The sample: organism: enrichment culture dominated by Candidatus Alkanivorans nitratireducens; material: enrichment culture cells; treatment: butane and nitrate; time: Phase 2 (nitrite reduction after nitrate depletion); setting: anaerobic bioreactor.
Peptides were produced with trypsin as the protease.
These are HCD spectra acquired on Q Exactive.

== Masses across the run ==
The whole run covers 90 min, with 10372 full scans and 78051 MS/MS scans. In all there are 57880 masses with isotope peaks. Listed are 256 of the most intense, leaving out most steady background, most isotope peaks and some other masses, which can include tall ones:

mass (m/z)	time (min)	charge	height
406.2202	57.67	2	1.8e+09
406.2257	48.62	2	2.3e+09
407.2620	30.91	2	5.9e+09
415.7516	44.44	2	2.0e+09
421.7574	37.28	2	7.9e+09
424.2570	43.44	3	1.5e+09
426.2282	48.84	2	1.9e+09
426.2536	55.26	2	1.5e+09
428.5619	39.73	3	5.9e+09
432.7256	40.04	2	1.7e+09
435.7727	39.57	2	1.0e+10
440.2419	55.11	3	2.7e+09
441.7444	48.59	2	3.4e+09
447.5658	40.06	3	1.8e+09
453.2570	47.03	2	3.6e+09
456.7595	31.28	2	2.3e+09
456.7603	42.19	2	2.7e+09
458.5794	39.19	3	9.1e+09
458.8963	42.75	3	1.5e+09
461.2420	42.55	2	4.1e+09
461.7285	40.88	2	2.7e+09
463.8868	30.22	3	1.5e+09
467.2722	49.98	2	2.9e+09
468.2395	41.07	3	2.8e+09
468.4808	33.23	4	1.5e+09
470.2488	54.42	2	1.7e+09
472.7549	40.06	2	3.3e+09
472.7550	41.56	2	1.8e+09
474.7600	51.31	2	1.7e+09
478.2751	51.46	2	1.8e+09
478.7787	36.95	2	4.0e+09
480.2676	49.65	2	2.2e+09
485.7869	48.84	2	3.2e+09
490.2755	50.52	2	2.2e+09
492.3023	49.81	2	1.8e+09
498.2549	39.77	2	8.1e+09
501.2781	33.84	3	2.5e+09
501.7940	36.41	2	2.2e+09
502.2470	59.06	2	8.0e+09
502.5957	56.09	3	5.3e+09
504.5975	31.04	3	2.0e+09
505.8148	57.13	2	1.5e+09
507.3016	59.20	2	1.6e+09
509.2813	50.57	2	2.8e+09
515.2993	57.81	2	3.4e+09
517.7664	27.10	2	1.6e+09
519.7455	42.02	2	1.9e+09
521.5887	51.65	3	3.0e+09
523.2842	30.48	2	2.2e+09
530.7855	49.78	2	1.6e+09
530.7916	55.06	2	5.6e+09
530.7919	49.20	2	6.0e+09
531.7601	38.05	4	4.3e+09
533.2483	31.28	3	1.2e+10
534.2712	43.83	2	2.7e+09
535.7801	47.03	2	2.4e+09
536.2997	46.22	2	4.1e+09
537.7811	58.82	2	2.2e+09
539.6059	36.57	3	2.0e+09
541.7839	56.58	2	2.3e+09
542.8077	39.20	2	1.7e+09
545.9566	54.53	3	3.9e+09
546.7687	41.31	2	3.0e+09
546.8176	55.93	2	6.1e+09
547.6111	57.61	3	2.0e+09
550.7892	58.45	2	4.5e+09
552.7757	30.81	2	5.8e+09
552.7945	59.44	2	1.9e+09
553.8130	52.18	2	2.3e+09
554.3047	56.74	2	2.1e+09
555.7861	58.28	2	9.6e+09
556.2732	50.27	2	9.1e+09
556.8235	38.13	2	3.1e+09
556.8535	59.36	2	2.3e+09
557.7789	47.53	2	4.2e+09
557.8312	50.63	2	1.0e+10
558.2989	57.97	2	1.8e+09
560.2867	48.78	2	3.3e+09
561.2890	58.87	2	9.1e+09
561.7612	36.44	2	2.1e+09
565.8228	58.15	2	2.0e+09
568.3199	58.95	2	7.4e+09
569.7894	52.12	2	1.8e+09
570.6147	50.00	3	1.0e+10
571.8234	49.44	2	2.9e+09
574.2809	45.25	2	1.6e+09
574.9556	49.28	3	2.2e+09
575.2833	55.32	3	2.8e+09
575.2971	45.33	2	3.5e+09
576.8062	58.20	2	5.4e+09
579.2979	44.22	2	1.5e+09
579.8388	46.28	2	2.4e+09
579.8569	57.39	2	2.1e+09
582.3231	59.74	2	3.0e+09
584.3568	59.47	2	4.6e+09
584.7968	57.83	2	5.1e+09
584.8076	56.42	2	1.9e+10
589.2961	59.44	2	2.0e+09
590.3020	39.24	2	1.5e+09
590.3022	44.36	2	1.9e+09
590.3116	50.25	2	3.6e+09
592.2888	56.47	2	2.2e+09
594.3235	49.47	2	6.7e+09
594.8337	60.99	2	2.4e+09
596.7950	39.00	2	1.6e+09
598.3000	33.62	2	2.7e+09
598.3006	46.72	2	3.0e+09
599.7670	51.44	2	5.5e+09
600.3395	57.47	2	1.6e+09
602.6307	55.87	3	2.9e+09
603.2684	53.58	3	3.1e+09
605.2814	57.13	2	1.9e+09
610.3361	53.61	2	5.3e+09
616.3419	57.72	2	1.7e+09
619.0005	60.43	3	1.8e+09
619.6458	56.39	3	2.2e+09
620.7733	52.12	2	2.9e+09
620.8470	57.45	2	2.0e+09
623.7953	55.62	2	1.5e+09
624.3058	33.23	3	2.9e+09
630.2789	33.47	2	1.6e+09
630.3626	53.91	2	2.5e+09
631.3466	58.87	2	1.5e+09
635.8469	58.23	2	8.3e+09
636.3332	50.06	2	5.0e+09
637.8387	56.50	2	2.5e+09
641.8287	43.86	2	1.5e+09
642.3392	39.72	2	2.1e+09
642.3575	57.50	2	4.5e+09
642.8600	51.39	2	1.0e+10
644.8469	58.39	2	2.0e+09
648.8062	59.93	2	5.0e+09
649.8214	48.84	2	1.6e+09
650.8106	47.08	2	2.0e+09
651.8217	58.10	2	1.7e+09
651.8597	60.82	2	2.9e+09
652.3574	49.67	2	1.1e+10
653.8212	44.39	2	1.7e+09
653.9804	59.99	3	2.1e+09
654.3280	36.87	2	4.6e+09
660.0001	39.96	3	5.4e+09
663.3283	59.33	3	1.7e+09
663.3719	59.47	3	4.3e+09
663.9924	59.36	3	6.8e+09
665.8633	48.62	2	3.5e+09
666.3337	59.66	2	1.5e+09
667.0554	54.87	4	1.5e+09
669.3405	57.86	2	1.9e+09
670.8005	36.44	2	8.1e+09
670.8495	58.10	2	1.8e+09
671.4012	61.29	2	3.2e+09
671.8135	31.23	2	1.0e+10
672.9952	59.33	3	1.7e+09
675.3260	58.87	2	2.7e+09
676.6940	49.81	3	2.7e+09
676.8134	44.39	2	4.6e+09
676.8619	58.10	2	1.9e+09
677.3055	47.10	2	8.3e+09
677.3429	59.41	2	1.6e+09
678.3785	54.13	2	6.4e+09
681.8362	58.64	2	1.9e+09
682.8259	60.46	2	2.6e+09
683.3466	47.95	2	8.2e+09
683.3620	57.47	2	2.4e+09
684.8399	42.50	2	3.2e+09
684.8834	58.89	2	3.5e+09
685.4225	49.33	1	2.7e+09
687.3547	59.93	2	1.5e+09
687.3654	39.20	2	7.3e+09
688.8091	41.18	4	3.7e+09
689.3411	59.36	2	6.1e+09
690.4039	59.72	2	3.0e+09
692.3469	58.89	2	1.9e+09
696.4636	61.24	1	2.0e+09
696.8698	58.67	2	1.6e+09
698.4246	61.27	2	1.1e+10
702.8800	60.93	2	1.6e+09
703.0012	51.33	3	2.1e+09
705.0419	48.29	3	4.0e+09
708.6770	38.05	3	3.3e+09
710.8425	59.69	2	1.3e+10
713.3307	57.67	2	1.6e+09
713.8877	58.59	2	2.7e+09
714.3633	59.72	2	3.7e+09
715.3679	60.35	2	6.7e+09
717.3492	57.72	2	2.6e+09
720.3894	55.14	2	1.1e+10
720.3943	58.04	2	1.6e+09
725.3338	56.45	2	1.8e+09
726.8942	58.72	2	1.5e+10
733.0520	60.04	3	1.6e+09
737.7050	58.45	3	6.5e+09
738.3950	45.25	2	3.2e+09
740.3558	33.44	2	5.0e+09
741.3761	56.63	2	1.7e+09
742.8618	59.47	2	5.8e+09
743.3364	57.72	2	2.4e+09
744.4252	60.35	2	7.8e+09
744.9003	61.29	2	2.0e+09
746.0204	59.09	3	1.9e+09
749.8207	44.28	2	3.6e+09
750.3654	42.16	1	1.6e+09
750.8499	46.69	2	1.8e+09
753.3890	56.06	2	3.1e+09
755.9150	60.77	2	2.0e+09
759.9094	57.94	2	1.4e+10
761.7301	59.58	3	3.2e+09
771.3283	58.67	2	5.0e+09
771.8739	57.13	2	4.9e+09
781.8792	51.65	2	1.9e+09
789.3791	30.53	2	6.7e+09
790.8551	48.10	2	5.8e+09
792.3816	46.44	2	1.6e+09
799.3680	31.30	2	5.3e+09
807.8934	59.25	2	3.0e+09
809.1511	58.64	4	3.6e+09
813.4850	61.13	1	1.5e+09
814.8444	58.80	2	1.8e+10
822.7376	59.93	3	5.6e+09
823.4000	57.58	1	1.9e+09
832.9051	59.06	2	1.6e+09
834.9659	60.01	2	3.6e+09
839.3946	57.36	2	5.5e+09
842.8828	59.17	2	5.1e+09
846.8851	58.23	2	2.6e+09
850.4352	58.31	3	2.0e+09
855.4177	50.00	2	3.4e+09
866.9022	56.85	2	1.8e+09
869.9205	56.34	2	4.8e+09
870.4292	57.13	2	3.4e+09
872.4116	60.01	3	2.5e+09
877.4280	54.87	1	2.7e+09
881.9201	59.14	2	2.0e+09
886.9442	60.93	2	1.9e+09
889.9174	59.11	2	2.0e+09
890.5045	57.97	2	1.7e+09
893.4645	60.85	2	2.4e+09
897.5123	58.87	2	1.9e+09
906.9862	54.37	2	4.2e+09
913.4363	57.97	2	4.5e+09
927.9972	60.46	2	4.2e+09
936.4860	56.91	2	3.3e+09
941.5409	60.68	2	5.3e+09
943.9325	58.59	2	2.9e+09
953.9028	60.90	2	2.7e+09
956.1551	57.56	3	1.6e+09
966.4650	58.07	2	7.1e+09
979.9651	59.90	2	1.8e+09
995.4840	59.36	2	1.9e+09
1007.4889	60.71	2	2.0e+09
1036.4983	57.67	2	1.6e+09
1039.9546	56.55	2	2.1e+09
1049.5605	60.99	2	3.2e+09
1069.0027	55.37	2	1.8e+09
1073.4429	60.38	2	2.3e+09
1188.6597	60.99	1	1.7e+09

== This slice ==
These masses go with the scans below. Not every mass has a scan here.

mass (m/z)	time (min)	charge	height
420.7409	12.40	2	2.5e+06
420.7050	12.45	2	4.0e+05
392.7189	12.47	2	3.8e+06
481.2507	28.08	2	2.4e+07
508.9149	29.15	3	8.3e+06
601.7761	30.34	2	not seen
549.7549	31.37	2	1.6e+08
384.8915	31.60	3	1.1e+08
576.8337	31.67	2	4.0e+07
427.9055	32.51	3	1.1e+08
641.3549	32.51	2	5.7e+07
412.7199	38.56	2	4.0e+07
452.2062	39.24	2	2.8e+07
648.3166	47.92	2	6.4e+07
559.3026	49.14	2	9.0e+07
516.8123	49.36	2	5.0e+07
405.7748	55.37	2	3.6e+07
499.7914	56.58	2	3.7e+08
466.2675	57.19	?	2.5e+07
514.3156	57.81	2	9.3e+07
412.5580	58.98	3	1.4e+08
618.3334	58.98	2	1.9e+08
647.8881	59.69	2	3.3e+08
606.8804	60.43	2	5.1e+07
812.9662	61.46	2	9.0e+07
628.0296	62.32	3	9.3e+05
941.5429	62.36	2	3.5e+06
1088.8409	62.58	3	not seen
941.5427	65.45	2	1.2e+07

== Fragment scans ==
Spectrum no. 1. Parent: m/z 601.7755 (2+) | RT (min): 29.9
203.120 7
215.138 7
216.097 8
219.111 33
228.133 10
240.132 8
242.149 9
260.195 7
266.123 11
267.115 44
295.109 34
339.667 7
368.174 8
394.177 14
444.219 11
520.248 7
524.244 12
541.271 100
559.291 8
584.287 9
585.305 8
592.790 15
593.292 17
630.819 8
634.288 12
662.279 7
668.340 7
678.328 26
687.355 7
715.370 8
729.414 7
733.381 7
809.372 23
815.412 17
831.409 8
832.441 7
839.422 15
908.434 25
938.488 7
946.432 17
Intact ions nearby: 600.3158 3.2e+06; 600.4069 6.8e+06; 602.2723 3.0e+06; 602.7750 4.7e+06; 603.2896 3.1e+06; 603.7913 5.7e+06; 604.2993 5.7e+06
Top candidate: YMVMHPGPDR [99%]
Peak assignments:
ion	m/z
a2	267.115
b2	295.109
y6^2+	339.667
int VMH	368.174
b3	394.177
y4	444.219
y9^2+	520.248
y5-17	524.244
y5	541.271
b5	662.279
y6	678.328
y7	809.372
y8	908.434

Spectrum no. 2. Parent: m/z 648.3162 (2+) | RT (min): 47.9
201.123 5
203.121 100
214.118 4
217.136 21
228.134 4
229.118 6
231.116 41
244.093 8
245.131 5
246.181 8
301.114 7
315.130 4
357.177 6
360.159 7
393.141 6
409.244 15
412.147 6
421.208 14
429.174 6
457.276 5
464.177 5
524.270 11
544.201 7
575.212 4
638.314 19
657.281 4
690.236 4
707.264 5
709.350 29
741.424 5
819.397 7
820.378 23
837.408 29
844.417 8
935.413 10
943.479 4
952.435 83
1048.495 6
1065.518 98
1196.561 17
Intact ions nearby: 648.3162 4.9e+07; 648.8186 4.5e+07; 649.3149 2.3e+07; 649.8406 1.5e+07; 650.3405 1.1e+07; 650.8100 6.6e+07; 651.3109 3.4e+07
Top candidate: VMLDQANDYVK [99%]
Peak assignments:
ion	m/z
int LD-28	201.123
a2	203.121
int ML-28	217.136
int LD	229.118
b2	231.116
int DQ	244.093
int ML	245.131
y2	246.181
int AND	301.114
int DQA	315.130
int LDQ	357.177
int MLD	360.159
int NDY	393.141
y3	409.244
int DQAN	429.174
int ANDY	464.177
y4	524.270
y5	638.314
y6	709.350
y7-18	819.397
y7-17	820.378
y7	837.408
y8-17	935.413
y8	952.435
y9-17	1048.495
y9	1065.518
y10	1196.561

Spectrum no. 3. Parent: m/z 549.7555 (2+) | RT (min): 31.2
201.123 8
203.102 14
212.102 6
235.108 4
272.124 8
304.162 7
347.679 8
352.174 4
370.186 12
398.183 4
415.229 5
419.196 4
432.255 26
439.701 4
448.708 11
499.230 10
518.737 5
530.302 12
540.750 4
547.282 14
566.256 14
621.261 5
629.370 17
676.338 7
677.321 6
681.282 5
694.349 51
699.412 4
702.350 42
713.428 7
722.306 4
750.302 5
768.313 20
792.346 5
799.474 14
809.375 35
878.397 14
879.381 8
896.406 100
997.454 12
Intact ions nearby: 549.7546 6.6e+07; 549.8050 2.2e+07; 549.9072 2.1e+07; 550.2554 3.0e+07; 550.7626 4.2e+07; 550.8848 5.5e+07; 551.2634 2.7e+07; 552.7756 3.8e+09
Top candidate: TTSDFDREK [99%]
Peak assignments:
ion	m/z
b2	203.102
b3-18	272.124
y5^2+	347.679
y3-17	415.229
y3	432.255
y7-18^2+	439.701
y7^2+	448.708
y8^2+	499.230
p-18^2+	540.750
y4	547.282
y5-18	676.338
y5-17	677.321
y5	694.349
y6-17	792.346
y6	809.375
y7-18	878.397
y7-17	879.381
y7	896.406
y8	997.454

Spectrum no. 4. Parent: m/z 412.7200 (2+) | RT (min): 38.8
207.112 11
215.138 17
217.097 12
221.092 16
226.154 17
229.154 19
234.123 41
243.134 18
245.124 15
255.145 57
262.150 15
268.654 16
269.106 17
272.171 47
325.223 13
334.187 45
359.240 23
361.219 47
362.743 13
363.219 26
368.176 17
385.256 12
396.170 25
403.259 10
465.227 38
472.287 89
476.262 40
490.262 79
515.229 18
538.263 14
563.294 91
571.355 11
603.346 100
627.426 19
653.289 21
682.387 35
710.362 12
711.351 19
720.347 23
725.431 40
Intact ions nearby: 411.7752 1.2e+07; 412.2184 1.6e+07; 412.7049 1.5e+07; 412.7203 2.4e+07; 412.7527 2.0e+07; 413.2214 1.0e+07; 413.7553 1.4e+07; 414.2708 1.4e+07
Top candidate: IPVHMVE [50%] / something unlisted [50%]
Peak assignments:
ion	m/z
b4-18^2+	215.138
y4	515.229
y6	711.351

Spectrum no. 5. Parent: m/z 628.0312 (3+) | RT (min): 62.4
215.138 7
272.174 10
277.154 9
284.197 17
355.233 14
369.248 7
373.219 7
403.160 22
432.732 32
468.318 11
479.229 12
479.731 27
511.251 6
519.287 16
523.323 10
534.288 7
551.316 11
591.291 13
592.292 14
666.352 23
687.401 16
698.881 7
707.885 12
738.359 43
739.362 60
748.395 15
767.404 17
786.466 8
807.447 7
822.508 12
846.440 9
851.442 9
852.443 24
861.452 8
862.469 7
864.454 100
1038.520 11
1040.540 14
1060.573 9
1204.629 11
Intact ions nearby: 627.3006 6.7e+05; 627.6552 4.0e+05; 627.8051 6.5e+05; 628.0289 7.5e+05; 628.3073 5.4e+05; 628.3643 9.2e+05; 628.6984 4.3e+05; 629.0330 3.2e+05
Top candidate: VAILAPLSGPVPTFGVSTR [90%]
Peak assignments:
ion	m/z
b3	284.197
int AILA	369.248
y8^2+	432.732
b5	468.318
y5	519.287
int PLSGPV	551.316
y6	666.352
y14-18^2+	698.881
y14^2+	707.885
y7	767.404
b9	822.508
y8-18	846.440
y8	864.454
y10	1060.573
y12	1204.629

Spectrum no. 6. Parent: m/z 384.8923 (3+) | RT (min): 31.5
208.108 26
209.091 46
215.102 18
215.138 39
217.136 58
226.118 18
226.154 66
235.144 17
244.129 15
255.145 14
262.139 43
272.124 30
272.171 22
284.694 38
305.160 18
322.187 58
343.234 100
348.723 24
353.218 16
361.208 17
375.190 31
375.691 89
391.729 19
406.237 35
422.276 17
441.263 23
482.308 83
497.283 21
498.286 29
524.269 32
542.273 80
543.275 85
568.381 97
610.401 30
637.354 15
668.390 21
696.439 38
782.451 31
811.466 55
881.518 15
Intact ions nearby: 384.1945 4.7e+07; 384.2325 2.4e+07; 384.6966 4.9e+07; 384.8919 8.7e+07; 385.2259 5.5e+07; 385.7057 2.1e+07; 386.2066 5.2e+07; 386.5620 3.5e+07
Top candidate: ELVDGAPKPVK [90%]
Peak assignments:
ion	m/z
a2	215.138
int GAP	226.118
int VDG	272.124
y5^2+	284.694
y3	343.234
y7^2+	348.723
y8^2+	406.237
int PKPV	422.276
y5	568.381
y7	696.439
y8	811.466

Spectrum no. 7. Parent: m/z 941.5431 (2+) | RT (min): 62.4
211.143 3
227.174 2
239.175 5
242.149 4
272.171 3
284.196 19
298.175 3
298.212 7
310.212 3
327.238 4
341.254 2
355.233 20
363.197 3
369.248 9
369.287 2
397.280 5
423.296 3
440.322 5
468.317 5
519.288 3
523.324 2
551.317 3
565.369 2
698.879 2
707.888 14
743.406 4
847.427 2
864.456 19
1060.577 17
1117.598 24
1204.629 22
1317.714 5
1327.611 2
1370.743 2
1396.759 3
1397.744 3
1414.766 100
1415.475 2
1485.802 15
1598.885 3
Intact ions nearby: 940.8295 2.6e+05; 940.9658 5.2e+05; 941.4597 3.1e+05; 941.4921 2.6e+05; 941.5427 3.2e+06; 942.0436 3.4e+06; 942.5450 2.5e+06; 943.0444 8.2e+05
The same neutral mass as scan 5, in a different charge state and at about the same time. Recurring here: that scan's b3, b5, y5, y8, y10, y12 and y14^2+.
Top candidate: VAILAPLSGPVPTFGVSTR [99%]
Peak assignments:
ion	m/z
int PL	211.143
int IL	227.174
b3	284.196
int PLS	298.175
int AIL	298.212
y3	363.197
int AILA	369.248
a4	369.287
b4	397.280
a5	440.322
b5	468.317
y5	519.288
int PLSGPV	551.317
b6	565.369
y14-18^2+	698.879
y14^2+	707.888
y15^2+	743.406
y8-17	847.427
y8	864.456
y10	1060.577
y11	1117.598
y12	1204.629
y13	1317.714
y14-18	1396.759
y14-17	1397.744
y14	1414.766
y15	1485.802
y16	1598.885

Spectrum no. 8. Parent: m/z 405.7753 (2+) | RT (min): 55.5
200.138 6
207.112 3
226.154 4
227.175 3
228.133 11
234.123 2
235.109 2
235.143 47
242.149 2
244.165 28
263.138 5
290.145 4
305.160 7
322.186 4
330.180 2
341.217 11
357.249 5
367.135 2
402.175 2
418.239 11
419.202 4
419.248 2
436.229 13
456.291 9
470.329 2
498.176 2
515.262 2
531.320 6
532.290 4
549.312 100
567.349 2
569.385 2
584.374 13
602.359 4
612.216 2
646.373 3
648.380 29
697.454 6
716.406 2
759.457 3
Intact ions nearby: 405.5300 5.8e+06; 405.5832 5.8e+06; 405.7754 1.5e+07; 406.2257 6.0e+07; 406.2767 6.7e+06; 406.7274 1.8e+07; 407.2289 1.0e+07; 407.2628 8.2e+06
Top candidate: ILNLLPK [85%] / something unlisted [15%]
Peak assignments:
ion	m/z
y2-18	226.154
b2	227.175
y2	244.165
b3	341.217
y3	357.249
y4	470.329
y5-17	567.349
y5	584.374
y6	697.454

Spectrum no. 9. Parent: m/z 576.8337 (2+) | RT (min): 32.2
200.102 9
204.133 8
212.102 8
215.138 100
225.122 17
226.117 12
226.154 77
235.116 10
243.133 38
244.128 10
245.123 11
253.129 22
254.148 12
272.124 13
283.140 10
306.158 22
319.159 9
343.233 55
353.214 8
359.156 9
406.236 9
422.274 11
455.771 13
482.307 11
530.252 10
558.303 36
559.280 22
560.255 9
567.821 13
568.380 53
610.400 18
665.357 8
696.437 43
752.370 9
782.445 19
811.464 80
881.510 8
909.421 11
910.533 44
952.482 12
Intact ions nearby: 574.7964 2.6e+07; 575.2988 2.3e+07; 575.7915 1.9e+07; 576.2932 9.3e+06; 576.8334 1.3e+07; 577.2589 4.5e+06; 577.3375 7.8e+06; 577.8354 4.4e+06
Same neutral mass as scan 6, in a different charge state. Recurring here: scan 6's y3, y5, y7, y8 and y8^2+.
Top candidate: ELVDGAPKPVK [99%]
Peak assignments:
ion	m/z
a2	215.138
b2-18	225.122
int GAP	226.117
int PK	226.154
b2	243.133
int VDG	272.124
y3	343.233
y8^2+	406.236
int PKPV	422.274
y9^2+	455.771
y5	568.380
y7	696.437
y8	811.464
y9	910.533

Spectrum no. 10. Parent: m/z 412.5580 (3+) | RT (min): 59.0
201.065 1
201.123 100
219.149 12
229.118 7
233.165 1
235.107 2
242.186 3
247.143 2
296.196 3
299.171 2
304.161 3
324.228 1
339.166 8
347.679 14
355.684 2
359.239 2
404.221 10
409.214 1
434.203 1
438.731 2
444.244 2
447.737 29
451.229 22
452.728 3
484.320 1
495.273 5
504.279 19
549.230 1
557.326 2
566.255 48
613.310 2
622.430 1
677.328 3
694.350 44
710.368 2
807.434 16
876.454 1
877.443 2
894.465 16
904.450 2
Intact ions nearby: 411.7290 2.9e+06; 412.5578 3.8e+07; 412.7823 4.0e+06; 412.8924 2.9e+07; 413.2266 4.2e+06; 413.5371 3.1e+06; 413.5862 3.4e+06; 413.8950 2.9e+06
Top candidate: DILSLKDFER [99%]
Peak assignments:
ion	m/z
a2	201.123
b2	229.118
int LK	242.186
y2	304.161
y5-17^2+	339.166
y5^2+	347.679
y6^2+	404.221
y3-17	434.203
y7-18^2+	438.731
int SLKD	444.244
y7^2+	447.737
y3	451.229
y8-18^2+	495.273
y8^2+	504.279
y4-17	549.230
y4	566.255
y5-17	677.328
y5	694.350
y6	807.434
y7-18	876.454
y7-17	877.443
y7	894.465

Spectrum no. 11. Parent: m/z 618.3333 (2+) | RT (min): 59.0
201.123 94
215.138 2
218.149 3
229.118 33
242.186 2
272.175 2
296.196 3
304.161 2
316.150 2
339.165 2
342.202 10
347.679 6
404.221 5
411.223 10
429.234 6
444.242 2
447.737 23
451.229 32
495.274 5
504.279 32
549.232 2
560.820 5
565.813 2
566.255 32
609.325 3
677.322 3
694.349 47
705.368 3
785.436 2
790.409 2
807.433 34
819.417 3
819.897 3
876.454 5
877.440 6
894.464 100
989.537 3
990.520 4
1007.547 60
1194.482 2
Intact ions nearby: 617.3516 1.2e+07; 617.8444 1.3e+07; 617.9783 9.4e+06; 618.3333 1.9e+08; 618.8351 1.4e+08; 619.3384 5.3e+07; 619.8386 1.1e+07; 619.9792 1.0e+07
The same neutral mass as scan 10, in a different charge state and at about the same time. Shared peaks include scan 10's y4, y5, y5^2+, y6, y6^2+, y7, y7^2+ and y8^2+.
Top candidate: DILSLKDFER [99%]
Peak assignments:
ion	m/z
a2	201.123
b2	229.118
int LK	242.186
y2	304.161
y5-17^2+	339.165
b3	342.202
y5^2+	347.679
y6^2+	404.221
b4-18	411.223
b4	429.234
int SLKD	444.242
y7^2+	447.737
y3	451.229
y8-18^2+	495.274
y8^2+	504.279
y4-17	549.232
y9^2+	560.820
y4	566.255
p-18^2+	609.325
y5-17	677.322
y5	694.349
b7	785.436
y6-17	790.409
y6	807.433
y7-18	876.454
y7-17	877.440
y7	894.464
y8-18	989.537
y8-17	990.520
y8	1007.547

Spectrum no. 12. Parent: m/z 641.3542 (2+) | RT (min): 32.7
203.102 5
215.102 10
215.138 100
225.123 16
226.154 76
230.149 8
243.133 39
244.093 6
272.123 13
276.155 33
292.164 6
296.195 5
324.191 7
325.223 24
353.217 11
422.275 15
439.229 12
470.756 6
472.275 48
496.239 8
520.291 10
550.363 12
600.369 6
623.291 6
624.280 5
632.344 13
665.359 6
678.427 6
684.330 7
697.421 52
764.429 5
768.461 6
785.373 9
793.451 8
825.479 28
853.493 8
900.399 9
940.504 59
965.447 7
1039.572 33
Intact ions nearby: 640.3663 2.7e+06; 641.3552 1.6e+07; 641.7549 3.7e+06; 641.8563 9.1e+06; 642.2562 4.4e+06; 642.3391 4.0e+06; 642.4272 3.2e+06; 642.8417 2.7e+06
Compared with scan 6, this peptide measures about 129.04 Da heavier. Moved by the same mass, divided by the ion's charge: that scan's y3 to 472.275 (y4 here), y5 to 697.421 (y6 here), y7 to 825.479 (y8 here), y8 to 940.504 (y9 here), y8^2+ to 470.756 (y9^2+ here).
Top candidate: ELVDGAPKPVKE [99%]
Peak assignments:
ion	m/z
int VD	215.102
a2	215.138
b2-18	225.123
int PK	226.154
b2	243.133
int DGA	244.093
int VDG	272.123
y2	276.155
b3-18	324.191
int KPV	325.223
int PKPV	422.275
y9^2+	470.756
y4	472.275
b5-18	496.239
y10^2+	520.291
y5	600.369
p-18^2+	632.344
y6	697.421
y7	768.461
y8	825.479
y9	940.504
y10	1039.572

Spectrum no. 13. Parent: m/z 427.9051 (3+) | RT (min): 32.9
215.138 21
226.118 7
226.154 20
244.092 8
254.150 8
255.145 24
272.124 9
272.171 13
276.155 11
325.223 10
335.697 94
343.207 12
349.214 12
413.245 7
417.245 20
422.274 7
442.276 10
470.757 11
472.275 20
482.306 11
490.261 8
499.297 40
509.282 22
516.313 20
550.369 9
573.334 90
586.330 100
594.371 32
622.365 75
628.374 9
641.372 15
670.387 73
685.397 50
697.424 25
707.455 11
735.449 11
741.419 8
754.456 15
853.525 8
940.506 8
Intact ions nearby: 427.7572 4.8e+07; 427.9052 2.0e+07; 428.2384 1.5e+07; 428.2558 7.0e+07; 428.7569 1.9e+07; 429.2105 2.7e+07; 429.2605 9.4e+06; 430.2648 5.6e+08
The same neutral mass as scan 12, in a different charge state and at about the same time. The peaks in common include scan 12's y2, y4, y6, y9 and y9^2+.
Top candidate: ELVDGAPKPVKE [90%]
Peak assignments:
ion	m/z
a2	215.138
y2	276.155
y6^2+	349.214
y8^2+	413.245
y9^2+	470.757
y4	472.275
y6	697.424
y9	940.506

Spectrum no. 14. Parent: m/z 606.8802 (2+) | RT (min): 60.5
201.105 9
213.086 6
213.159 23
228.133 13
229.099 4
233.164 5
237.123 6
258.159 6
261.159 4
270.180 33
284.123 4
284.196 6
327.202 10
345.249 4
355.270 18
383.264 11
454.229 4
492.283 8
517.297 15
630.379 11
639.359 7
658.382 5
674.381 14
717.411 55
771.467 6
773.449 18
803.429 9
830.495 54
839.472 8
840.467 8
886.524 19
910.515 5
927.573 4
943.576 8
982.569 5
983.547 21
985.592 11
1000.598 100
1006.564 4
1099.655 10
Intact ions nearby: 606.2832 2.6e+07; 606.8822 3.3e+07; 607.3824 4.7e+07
Top candidate: LVGLISIGDVVK [99%]
Peak assignments:
ion	m/z
b2	213.159
b3	270.180
int GLI	284.196
y3	345.249
a4	355.270
b4	383.264
y5	517.297
y6	630.379
y7	717.411
y8	830.495
y9	943.576
y10	1000.598

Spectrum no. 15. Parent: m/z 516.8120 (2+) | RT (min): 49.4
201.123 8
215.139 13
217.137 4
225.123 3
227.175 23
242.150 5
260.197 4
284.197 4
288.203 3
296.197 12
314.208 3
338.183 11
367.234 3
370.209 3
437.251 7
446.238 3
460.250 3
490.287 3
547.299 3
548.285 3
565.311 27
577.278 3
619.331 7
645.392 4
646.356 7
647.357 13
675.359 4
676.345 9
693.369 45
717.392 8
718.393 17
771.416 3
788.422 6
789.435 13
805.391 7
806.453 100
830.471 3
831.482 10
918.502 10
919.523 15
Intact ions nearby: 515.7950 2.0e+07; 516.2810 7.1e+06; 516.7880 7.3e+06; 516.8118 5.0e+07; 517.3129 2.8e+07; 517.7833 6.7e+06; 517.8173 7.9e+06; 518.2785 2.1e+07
Top candidate: LLIQQVYR [99%]
Peak assignments:
ion	m/z
b2	227.175
int IQ	242.150
y2	338.183
int IQQ	370.209
y3	437.251
y4-18	547.299
y4-17	548.285
y4	565.311
y5-17	676.345
y5	693.369
y6	806.453

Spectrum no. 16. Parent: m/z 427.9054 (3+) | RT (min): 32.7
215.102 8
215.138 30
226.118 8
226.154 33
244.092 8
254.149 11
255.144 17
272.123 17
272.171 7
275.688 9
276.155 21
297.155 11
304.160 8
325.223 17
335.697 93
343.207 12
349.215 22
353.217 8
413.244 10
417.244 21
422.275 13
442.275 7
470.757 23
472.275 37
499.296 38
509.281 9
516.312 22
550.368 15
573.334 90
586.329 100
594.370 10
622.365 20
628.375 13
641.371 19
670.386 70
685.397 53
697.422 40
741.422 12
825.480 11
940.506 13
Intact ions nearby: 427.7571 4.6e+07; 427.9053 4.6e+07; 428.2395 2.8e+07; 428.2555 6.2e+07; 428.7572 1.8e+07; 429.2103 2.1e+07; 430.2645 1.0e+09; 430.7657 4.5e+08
Same neutral mass as scan 12, at another charge and at about the same time. Recurring here: scan 12's y2, y4, y6, y8, y9 and y9^2+.
Top candidate: ELVDGAPKPVKE [90%]
Peak assignments:
ion	m/z
a2	215.138
int GAP	226.118
int DGA	244.092
int VDG	272.123
y2	276.155
int KPV	325.223
y6^2+	349.215
y8^2+	413.244
int PKPV	422.275
y9^2+	470.757
y4	472.275
int PKPVK	550.368
y6	697.422
y8	825.480
y9	940.506

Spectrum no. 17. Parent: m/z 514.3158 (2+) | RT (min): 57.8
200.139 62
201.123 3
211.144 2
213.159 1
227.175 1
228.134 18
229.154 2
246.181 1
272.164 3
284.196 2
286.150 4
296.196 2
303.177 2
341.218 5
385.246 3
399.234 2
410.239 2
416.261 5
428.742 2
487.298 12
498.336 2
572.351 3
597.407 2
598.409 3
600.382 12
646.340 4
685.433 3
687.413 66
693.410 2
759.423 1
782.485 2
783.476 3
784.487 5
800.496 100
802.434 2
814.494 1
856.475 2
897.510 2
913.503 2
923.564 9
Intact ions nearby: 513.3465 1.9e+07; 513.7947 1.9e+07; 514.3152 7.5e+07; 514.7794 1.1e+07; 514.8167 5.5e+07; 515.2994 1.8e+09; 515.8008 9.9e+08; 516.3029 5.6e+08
Top candidate: NIISLAIQR [99%]
Peak assignments:
ion	m/z
a2	200.139
int IS	201.123
int II	227.175
b2	228.134
y2-17	286.150
y2	303.177
b3	341.218
int ISLA	385.246
y3-17	399.234
b4-18	410.239
y3	416.261
y4	487.298
y5	600.382
y6	687.413
y7-18	782.485
y7-17	783.476
y7	800.496

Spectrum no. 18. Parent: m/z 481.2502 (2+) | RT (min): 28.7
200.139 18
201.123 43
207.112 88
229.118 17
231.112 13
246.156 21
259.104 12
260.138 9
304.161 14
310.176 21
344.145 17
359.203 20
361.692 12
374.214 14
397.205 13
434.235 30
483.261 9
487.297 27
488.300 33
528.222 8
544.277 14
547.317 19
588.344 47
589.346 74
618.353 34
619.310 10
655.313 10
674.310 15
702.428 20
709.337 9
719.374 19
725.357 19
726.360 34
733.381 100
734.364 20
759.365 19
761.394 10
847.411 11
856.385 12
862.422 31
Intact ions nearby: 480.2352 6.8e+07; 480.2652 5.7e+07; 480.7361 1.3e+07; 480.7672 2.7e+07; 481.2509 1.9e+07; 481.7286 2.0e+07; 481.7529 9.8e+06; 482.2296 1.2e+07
Top candidate: VEDALSATR [90%]
Peak assignments:
ion	m/z
a2	201.123
b2	229.118
b3	344.145
y4	434.235
y5	547.317
y6	618.353
y7	733.381
y8	862.422

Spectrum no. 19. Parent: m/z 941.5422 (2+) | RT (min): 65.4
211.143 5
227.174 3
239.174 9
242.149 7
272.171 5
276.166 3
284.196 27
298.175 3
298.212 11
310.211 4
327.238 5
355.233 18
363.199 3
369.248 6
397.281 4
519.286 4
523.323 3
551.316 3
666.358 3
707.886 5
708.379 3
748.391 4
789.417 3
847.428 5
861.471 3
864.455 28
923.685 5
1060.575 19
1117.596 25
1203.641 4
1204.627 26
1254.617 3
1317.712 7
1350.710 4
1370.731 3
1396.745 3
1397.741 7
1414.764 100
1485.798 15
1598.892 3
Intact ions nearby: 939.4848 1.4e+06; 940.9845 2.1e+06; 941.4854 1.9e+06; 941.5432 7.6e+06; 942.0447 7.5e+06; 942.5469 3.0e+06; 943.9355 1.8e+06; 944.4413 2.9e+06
Same precursor as scan 7, but 3 min later. Recurring here: that scan's y10, y11, y12, y13, y14, y14^2+, y15 and y16.
Top candidate: VAILAPLSGPVPTFGVSTR [99%]
Peak assignments:
ion	m/z
int PL	211.143
int IL	227.174
y2	276.166
b3	284.196
int PLS	298.175
int AIL	298.212
y3	363.199
int AILA	369.248
b4	397.281
y5	519.286
int PLSGPV	551.316
y6	666.358
y14^2+	707.886
y8-17	847.428
y8	864.455
y10	1060.575
y11	1117.596
y12	1204.627
y13	1317.712
y14-18	1396.745
y14-17	1397.741
y14	1414.764
y15	1485.798
y16	1598.892

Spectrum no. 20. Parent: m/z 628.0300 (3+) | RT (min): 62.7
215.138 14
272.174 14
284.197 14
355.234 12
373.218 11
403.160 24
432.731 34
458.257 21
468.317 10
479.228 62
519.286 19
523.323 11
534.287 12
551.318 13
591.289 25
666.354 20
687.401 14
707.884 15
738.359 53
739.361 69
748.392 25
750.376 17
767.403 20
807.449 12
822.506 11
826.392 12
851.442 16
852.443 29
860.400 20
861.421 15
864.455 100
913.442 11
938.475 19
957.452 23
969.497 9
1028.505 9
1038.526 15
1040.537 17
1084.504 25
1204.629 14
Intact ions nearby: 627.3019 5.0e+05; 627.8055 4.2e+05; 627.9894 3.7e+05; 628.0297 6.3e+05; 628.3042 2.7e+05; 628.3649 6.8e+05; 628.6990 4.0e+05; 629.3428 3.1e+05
Same neutral mass as scan 19, in a different charge state, but 3 min earlier. The peaks in common include scan 19's b3, y5, y6, y8, y12 and y14^2+.
Top candidate: VAILAPLSGPVPTFGVSTR [90%]
Peak assignments:
ion	m/z
b3	284.197
y8^2+	432.731
b5	468.317
y5	519.286
int PLSGPV	551.318
y6	666.354
y14^2+	707.884
y7-17	750.376
y7	767.403
b9	822.506
y8	864.455
y12	1204.629

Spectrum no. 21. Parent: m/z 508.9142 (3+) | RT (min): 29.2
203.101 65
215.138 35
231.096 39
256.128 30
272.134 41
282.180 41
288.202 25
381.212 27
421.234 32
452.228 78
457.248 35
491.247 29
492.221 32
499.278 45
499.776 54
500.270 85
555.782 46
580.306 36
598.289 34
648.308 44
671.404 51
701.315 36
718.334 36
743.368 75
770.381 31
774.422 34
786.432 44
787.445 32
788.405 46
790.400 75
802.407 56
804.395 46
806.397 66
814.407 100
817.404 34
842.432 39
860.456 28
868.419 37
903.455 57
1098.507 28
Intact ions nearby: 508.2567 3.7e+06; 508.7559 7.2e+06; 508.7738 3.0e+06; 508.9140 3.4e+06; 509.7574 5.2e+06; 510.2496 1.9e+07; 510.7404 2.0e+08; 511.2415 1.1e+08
Top candidate: VTEPTEGEAEIHGR [60%] / something unlisted [40%]
Peak assignments:
ion	m/z
y11^2+	598.289
y8	868.419
y10	1098.507

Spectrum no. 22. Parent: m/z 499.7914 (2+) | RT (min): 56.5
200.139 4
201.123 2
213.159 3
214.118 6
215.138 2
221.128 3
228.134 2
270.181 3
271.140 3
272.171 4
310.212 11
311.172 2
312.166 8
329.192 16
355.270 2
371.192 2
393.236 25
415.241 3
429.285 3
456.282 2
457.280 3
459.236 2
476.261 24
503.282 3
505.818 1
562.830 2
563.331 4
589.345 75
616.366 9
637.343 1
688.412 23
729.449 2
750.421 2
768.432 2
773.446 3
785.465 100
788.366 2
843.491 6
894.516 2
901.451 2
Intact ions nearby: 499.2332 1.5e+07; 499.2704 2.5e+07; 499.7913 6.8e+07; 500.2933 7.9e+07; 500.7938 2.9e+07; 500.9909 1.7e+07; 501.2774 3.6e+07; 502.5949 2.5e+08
Top candidate: NVPVLFPGR [99%]
Peak assignments:
ion	m/z
int VL	213.159
b2	214.118
int PVL	310.212
b3	311.172
y3-17	312.166
y3	329.192
y7^2+	393.236
int PVLF	457.280
y4-17	459.236
y4	476.261
y5	589.345
y6	688.412
b7-17	750.421
y7-17	768.432
y7	785.465

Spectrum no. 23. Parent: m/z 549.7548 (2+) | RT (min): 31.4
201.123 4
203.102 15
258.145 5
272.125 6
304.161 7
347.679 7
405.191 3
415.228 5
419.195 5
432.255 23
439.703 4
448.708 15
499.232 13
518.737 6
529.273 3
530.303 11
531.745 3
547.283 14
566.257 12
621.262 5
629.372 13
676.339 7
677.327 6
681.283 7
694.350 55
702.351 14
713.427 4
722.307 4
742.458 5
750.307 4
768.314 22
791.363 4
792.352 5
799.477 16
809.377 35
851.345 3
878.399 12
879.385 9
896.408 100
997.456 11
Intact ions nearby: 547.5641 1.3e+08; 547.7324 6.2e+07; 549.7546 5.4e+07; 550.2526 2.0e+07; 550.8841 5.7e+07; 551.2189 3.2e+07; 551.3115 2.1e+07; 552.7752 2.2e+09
The same precursor as scan 3 and at about the same time. The peaks in common include scan 3's y4, y5, y5^2+, y6, y7, y7^2+, y8 and y8^2+.
Top candidate: TTSDFDREK [99%]
Peak assignments:
ion	m/z
b2	203.102
y2-18	258.145
b3-18	272.125
y5^2+	347.679
y6^2+	405.191
y3-17	415.228
y3	432.255
y7-18^2+	439.703
y7^2+	448.708
y8^2+	499.232
y4-18	529.273
y4	547.283
y5-18	676.339
y5-17	677.327
y5	694.350
y6-18	791.363
y6-17	792.352
y6	809.377
y7-18	878.399
y7-17	879.385
y7	896.408
y8	997.456

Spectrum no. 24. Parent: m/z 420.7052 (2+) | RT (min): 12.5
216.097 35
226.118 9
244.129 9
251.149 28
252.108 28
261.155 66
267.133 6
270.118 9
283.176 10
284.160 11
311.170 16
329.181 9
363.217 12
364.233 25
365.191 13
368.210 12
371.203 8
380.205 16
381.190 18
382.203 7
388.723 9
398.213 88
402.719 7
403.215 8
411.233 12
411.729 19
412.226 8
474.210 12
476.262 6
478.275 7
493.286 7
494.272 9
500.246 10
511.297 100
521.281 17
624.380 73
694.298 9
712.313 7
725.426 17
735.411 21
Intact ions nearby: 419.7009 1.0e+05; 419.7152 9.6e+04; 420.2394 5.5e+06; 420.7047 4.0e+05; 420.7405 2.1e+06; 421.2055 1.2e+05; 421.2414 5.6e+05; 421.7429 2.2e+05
Top candidate: GRMEYGK [30%] / something unlisted [70%]
Peak assignments:
ion	m/z
b4	474.210
b6	694.298

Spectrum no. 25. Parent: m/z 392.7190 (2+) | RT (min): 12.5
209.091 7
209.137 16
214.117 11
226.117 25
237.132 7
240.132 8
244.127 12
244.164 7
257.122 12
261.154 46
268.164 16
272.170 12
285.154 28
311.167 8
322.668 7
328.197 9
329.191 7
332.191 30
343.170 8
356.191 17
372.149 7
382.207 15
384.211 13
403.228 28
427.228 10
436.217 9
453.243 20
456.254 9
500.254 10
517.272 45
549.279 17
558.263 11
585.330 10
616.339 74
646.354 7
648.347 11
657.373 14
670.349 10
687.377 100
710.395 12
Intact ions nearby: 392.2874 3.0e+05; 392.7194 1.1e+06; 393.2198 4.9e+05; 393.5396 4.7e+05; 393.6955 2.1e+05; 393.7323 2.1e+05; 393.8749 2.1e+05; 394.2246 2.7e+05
Top candidate: PAVNAANK [99%]
Peak assignments:
ion	m/z
int VN	214.117
y2-17	244.127
int NAA	257.122
y2	261.154
b3	268.164
int AVN	285.154
y3	332.191
int AVNA	356.191
b4	382.207
y4	403.228
b5-17	436.217
b5	453.243
y5	517.272
y6	616.339
y7-17	670.349
y7	687.377

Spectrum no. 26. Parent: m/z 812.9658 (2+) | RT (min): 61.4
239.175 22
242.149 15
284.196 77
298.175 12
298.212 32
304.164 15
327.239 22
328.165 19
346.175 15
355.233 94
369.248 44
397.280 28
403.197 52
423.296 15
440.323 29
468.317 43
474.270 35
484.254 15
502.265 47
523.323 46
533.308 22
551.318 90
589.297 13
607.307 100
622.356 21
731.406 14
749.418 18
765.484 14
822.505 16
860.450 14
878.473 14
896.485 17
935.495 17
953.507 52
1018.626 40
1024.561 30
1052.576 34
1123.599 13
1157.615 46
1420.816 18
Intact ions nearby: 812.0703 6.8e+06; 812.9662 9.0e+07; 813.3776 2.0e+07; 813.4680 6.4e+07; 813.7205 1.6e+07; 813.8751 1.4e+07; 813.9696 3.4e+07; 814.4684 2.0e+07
Against scan 20, the neutral mass is about 257.15 Da lighter. The peaks in common include scan 20's b3, b5 and b9. Moved by the same mass: that scan's y8 to 607.307 (y6 here).
Top candidate: VAILAPLSGPVPTFGVS [90%]
Peak assignments:
ion	m/z
b3	284.196
int PLS	298.175
int AIL	298.212
int FGV	304.164
int PTF-18	328.165
int PTF	346.175
int AILA	369.248
b4	397.280
int PTFG	403.197
a5	440.323
b5	468.317
int PTFGV	502.265
int PLSGPV	551.318
y6-18	589.297
y6	607.307
b8	765.484
b9	822.505
y9	860.450
b11	1018.626
y12	1157.615
b15	1420.816

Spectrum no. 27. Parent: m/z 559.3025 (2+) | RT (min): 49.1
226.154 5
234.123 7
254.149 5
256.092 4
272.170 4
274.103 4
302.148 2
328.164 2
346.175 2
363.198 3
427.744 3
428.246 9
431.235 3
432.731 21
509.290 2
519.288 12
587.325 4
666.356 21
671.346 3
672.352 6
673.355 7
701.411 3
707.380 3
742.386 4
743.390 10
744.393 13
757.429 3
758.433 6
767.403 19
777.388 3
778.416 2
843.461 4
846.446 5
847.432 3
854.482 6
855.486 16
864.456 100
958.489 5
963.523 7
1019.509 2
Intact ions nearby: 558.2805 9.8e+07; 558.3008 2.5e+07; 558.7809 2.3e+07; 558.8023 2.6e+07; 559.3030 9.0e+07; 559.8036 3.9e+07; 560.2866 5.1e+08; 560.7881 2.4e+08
Relative to scan 20, this peptide measures about 764.48 Da lighter. The peaks in common include scan 20's y5, y6, y7, y8 and y8^2+.
Top candidate: GPVPTFGVSTR [99%]
Peak assignments:
ion	m/z
a3	226.154
b3	254.149
y3-17	346.175
y3	363.198
y8^2+	432.731
y5	519.288
y6	666.356
y7	767.403
y8-18	846.446
y8-17	847.432
y8	864.456
y9	963.523

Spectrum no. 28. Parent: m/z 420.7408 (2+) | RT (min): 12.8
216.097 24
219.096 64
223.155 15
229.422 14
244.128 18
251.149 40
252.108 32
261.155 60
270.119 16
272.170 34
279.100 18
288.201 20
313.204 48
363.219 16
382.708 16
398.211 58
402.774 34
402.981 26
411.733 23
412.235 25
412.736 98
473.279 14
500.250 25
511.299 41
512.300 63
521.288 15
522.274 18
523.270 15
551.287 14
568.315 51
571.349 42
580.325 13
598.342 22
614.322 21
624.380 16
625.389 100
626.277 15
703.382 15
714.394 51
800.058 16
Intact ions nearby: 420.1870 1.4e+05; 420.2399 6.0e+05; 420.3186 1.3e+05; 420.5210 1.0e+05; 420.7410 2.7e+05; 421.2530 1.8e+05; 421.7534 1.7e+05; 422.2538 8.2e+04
Top candidate: NTIAAPPR with an M+1 precursor [95%]
Peak assignments:
ion	m/z
b2	216.097
y2	272.170
y7^2+	363.219
p-17^2+	411.733
p-17^2+ isotope	412.235
y5	511.299
y5 isotope	512.300
b6-17	551.287
b6	568.315
y6	624.380

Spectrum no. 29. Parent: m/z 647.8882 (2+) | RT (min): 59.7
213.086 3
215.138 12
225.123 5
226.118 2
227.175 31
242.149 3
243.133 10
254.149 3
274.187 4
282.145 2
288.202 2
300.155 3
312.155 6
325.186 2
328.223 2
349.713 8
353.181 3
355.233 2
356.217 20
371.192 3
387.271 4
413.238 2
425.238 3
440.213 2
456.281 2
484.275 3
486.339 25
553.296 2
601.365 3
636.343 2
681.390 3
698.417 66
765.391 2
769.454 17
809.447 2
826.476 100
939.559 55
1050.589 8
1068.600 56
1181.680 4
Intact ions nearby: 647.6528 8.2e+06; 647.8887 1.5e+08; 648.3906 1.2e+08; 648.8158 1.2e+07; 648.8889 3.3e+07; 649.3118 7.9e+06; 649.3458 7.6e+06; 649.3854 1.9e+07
Top candidate: LLELGAPDVIVR [99%]
Peak assignments:
ion	m/z
int PD	213.086
int LE-28	215.138
int LE-18	225.123
int GAP	226.118
b2	227.175
int LGA	242.149
int LE	243.133
y2	274.187
int ELG-18	282.145
int ELG	300.155
int PDV	312.155
a3	328.223
y6^2+	349.713
b3	356.217
int ELGA	371.192
y3	387.271
int LELG	413.238
int PDVI	425.238
y4	486.339
y5	601.365
y6-17	681.390
y6	698.417
y7	769.454
y8	826.476
y9	939.559
y10-18	1050.589
y10	1068.600
y11	1181.680

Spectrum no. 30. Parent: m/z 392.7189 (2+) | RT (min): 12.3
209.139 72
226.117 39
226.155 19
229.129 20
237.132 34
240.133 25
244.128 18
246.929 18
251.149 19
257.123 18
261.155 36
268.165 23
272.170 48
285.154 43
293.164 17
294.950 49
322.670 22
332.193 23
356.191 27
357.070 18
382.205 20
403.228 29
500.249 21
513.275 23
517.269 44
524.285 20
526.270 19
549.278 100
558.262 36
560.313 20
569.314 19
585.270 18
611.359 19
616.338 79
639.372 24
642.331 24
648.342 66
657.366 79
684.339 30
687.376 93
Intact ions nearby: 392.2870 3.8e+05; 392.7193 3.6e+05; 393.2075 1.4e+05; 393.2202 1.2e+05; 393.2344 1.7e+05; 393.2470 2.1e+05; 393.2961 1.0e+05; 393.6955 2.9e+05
The same precursor as scan 25 and at about the same time. The peaks in common include that scan's b3, b4, y2, y3, y4, y5, y6 and y7.
Top candidate: PAVNAANK [99%]
Peak assignments:
ion	m/z
y2-17	244.128
int NAA	257.123
y2	261.155
b3	268.165
int AVN	285.154
y3	332.193
int AVNA	356.191
b4	382.205
y4	403.228
y5-17	500.249
y5	517.269
b6	524.285
y6	616.338
y7	687.376

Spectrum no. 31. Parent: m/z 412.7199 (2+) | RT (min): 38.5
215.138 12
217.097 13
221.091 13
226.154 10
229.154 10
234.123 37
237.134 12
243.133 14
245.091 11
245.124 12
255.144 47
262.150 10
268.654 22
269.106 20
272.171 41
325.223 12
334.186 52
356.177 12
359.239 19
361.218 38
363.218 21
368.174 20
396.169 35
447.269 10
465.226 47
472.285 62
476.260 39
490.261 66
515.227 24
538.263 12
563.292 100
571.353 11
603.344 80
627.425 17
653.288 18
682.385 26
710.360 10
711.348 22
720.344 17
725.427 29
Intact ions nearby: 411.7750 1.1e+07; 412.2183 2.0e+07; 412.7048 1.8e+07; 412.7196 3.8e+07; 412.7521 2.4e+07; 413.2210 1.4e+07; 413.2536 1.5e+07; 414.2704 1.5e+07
Top candidate: IPVHMVE [45%] / something unlisted [55%]
Peak assignments:
ion	m/z
b4-18^2+	215.138
y6^2+	356.177
b4	447.269
y4	515.227
y6	711.348

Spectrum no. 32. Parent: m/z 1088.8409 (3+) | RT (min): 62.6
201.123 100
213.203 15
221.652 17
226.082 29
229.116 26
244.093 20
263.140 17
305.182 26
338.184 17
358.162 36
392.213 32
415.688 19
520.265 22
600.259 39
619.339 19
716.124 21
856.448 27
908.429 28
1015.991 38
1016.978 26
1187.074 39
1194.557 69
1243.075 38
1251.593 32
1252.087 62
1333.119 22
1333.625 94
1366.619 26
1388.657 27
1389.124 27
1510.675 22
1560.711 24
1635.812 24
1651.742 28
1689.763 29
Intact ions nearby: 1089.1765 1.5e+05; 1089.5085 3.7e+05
Top candidate: DIENQYETQITQIEHEVSSSGQEVQSSAK [90%]
Peak assignments:
ion	m/z
a2	201.123
int EN-18	226.082
b2	229.116
int EN	244.093
y3	305.182
b3	358.162
y4	392.213
y5	520.265
b5	600.259
y6	619.339
y19^2+	1015.991
y22^2+	1187.074
y12	1194.557
y23-17^2+	1243.075
y23^2+	1251.593
y23^2+ isotope	1252.087
y24^2+	1333.119
y25-17^2+	1388.657

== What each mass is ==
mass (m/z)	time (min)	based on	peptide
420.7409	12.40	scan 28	NTIAAPPR with an M+1 precursor
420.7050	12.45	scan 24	GRMEYGK (only a guess)
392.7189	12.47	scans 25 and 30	PAVNAANK
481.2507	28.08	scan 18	VEDALSATR
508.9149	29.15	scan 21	VTEPTEGEAEIHGR (uncertain)
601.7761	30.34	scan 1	YMVMHPGPDR
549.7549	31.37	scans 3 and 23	TTSDFDREK
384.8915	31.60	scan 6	ELVDGAPKPVK
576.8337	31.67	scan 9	ELVDGAPKPVK
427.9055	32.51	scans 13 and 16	ELVDGAPKPVKE
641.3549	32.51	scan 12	ELVDGAPKPVKE
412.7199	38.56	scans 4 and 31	IPVHMVE (uncertain)
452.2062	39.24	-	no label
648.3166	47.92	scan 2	VMLDQANDYVK
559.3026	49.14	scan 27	GPVPTFGVSTR
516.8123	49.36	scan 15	LLIQQVYR
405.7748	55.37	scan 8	ILNLLPK
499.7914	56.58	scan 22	NVPVLFPGR
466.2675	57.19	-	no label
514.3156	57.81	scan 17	NIISLAIQR
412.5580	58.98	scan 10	DILSLKDFER
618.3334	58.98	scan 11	DILSLKDFER
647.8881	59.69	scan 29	LLELGAPDVIVR
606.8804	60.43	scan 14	LVGLISIGDVVK
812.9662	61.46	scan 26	VAILAPLSGPVPTFGVS
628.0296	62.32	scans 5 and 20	VAILAPLSGPVPTFGVSTR
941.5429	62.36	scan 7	VAILAPLSGPVPTFGVSTR
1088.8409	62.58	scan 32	DIENQYETQITQIEHEVSSSGQEVQSSAK
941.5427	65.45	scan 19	VAILAPLSGPVPTFGVSTR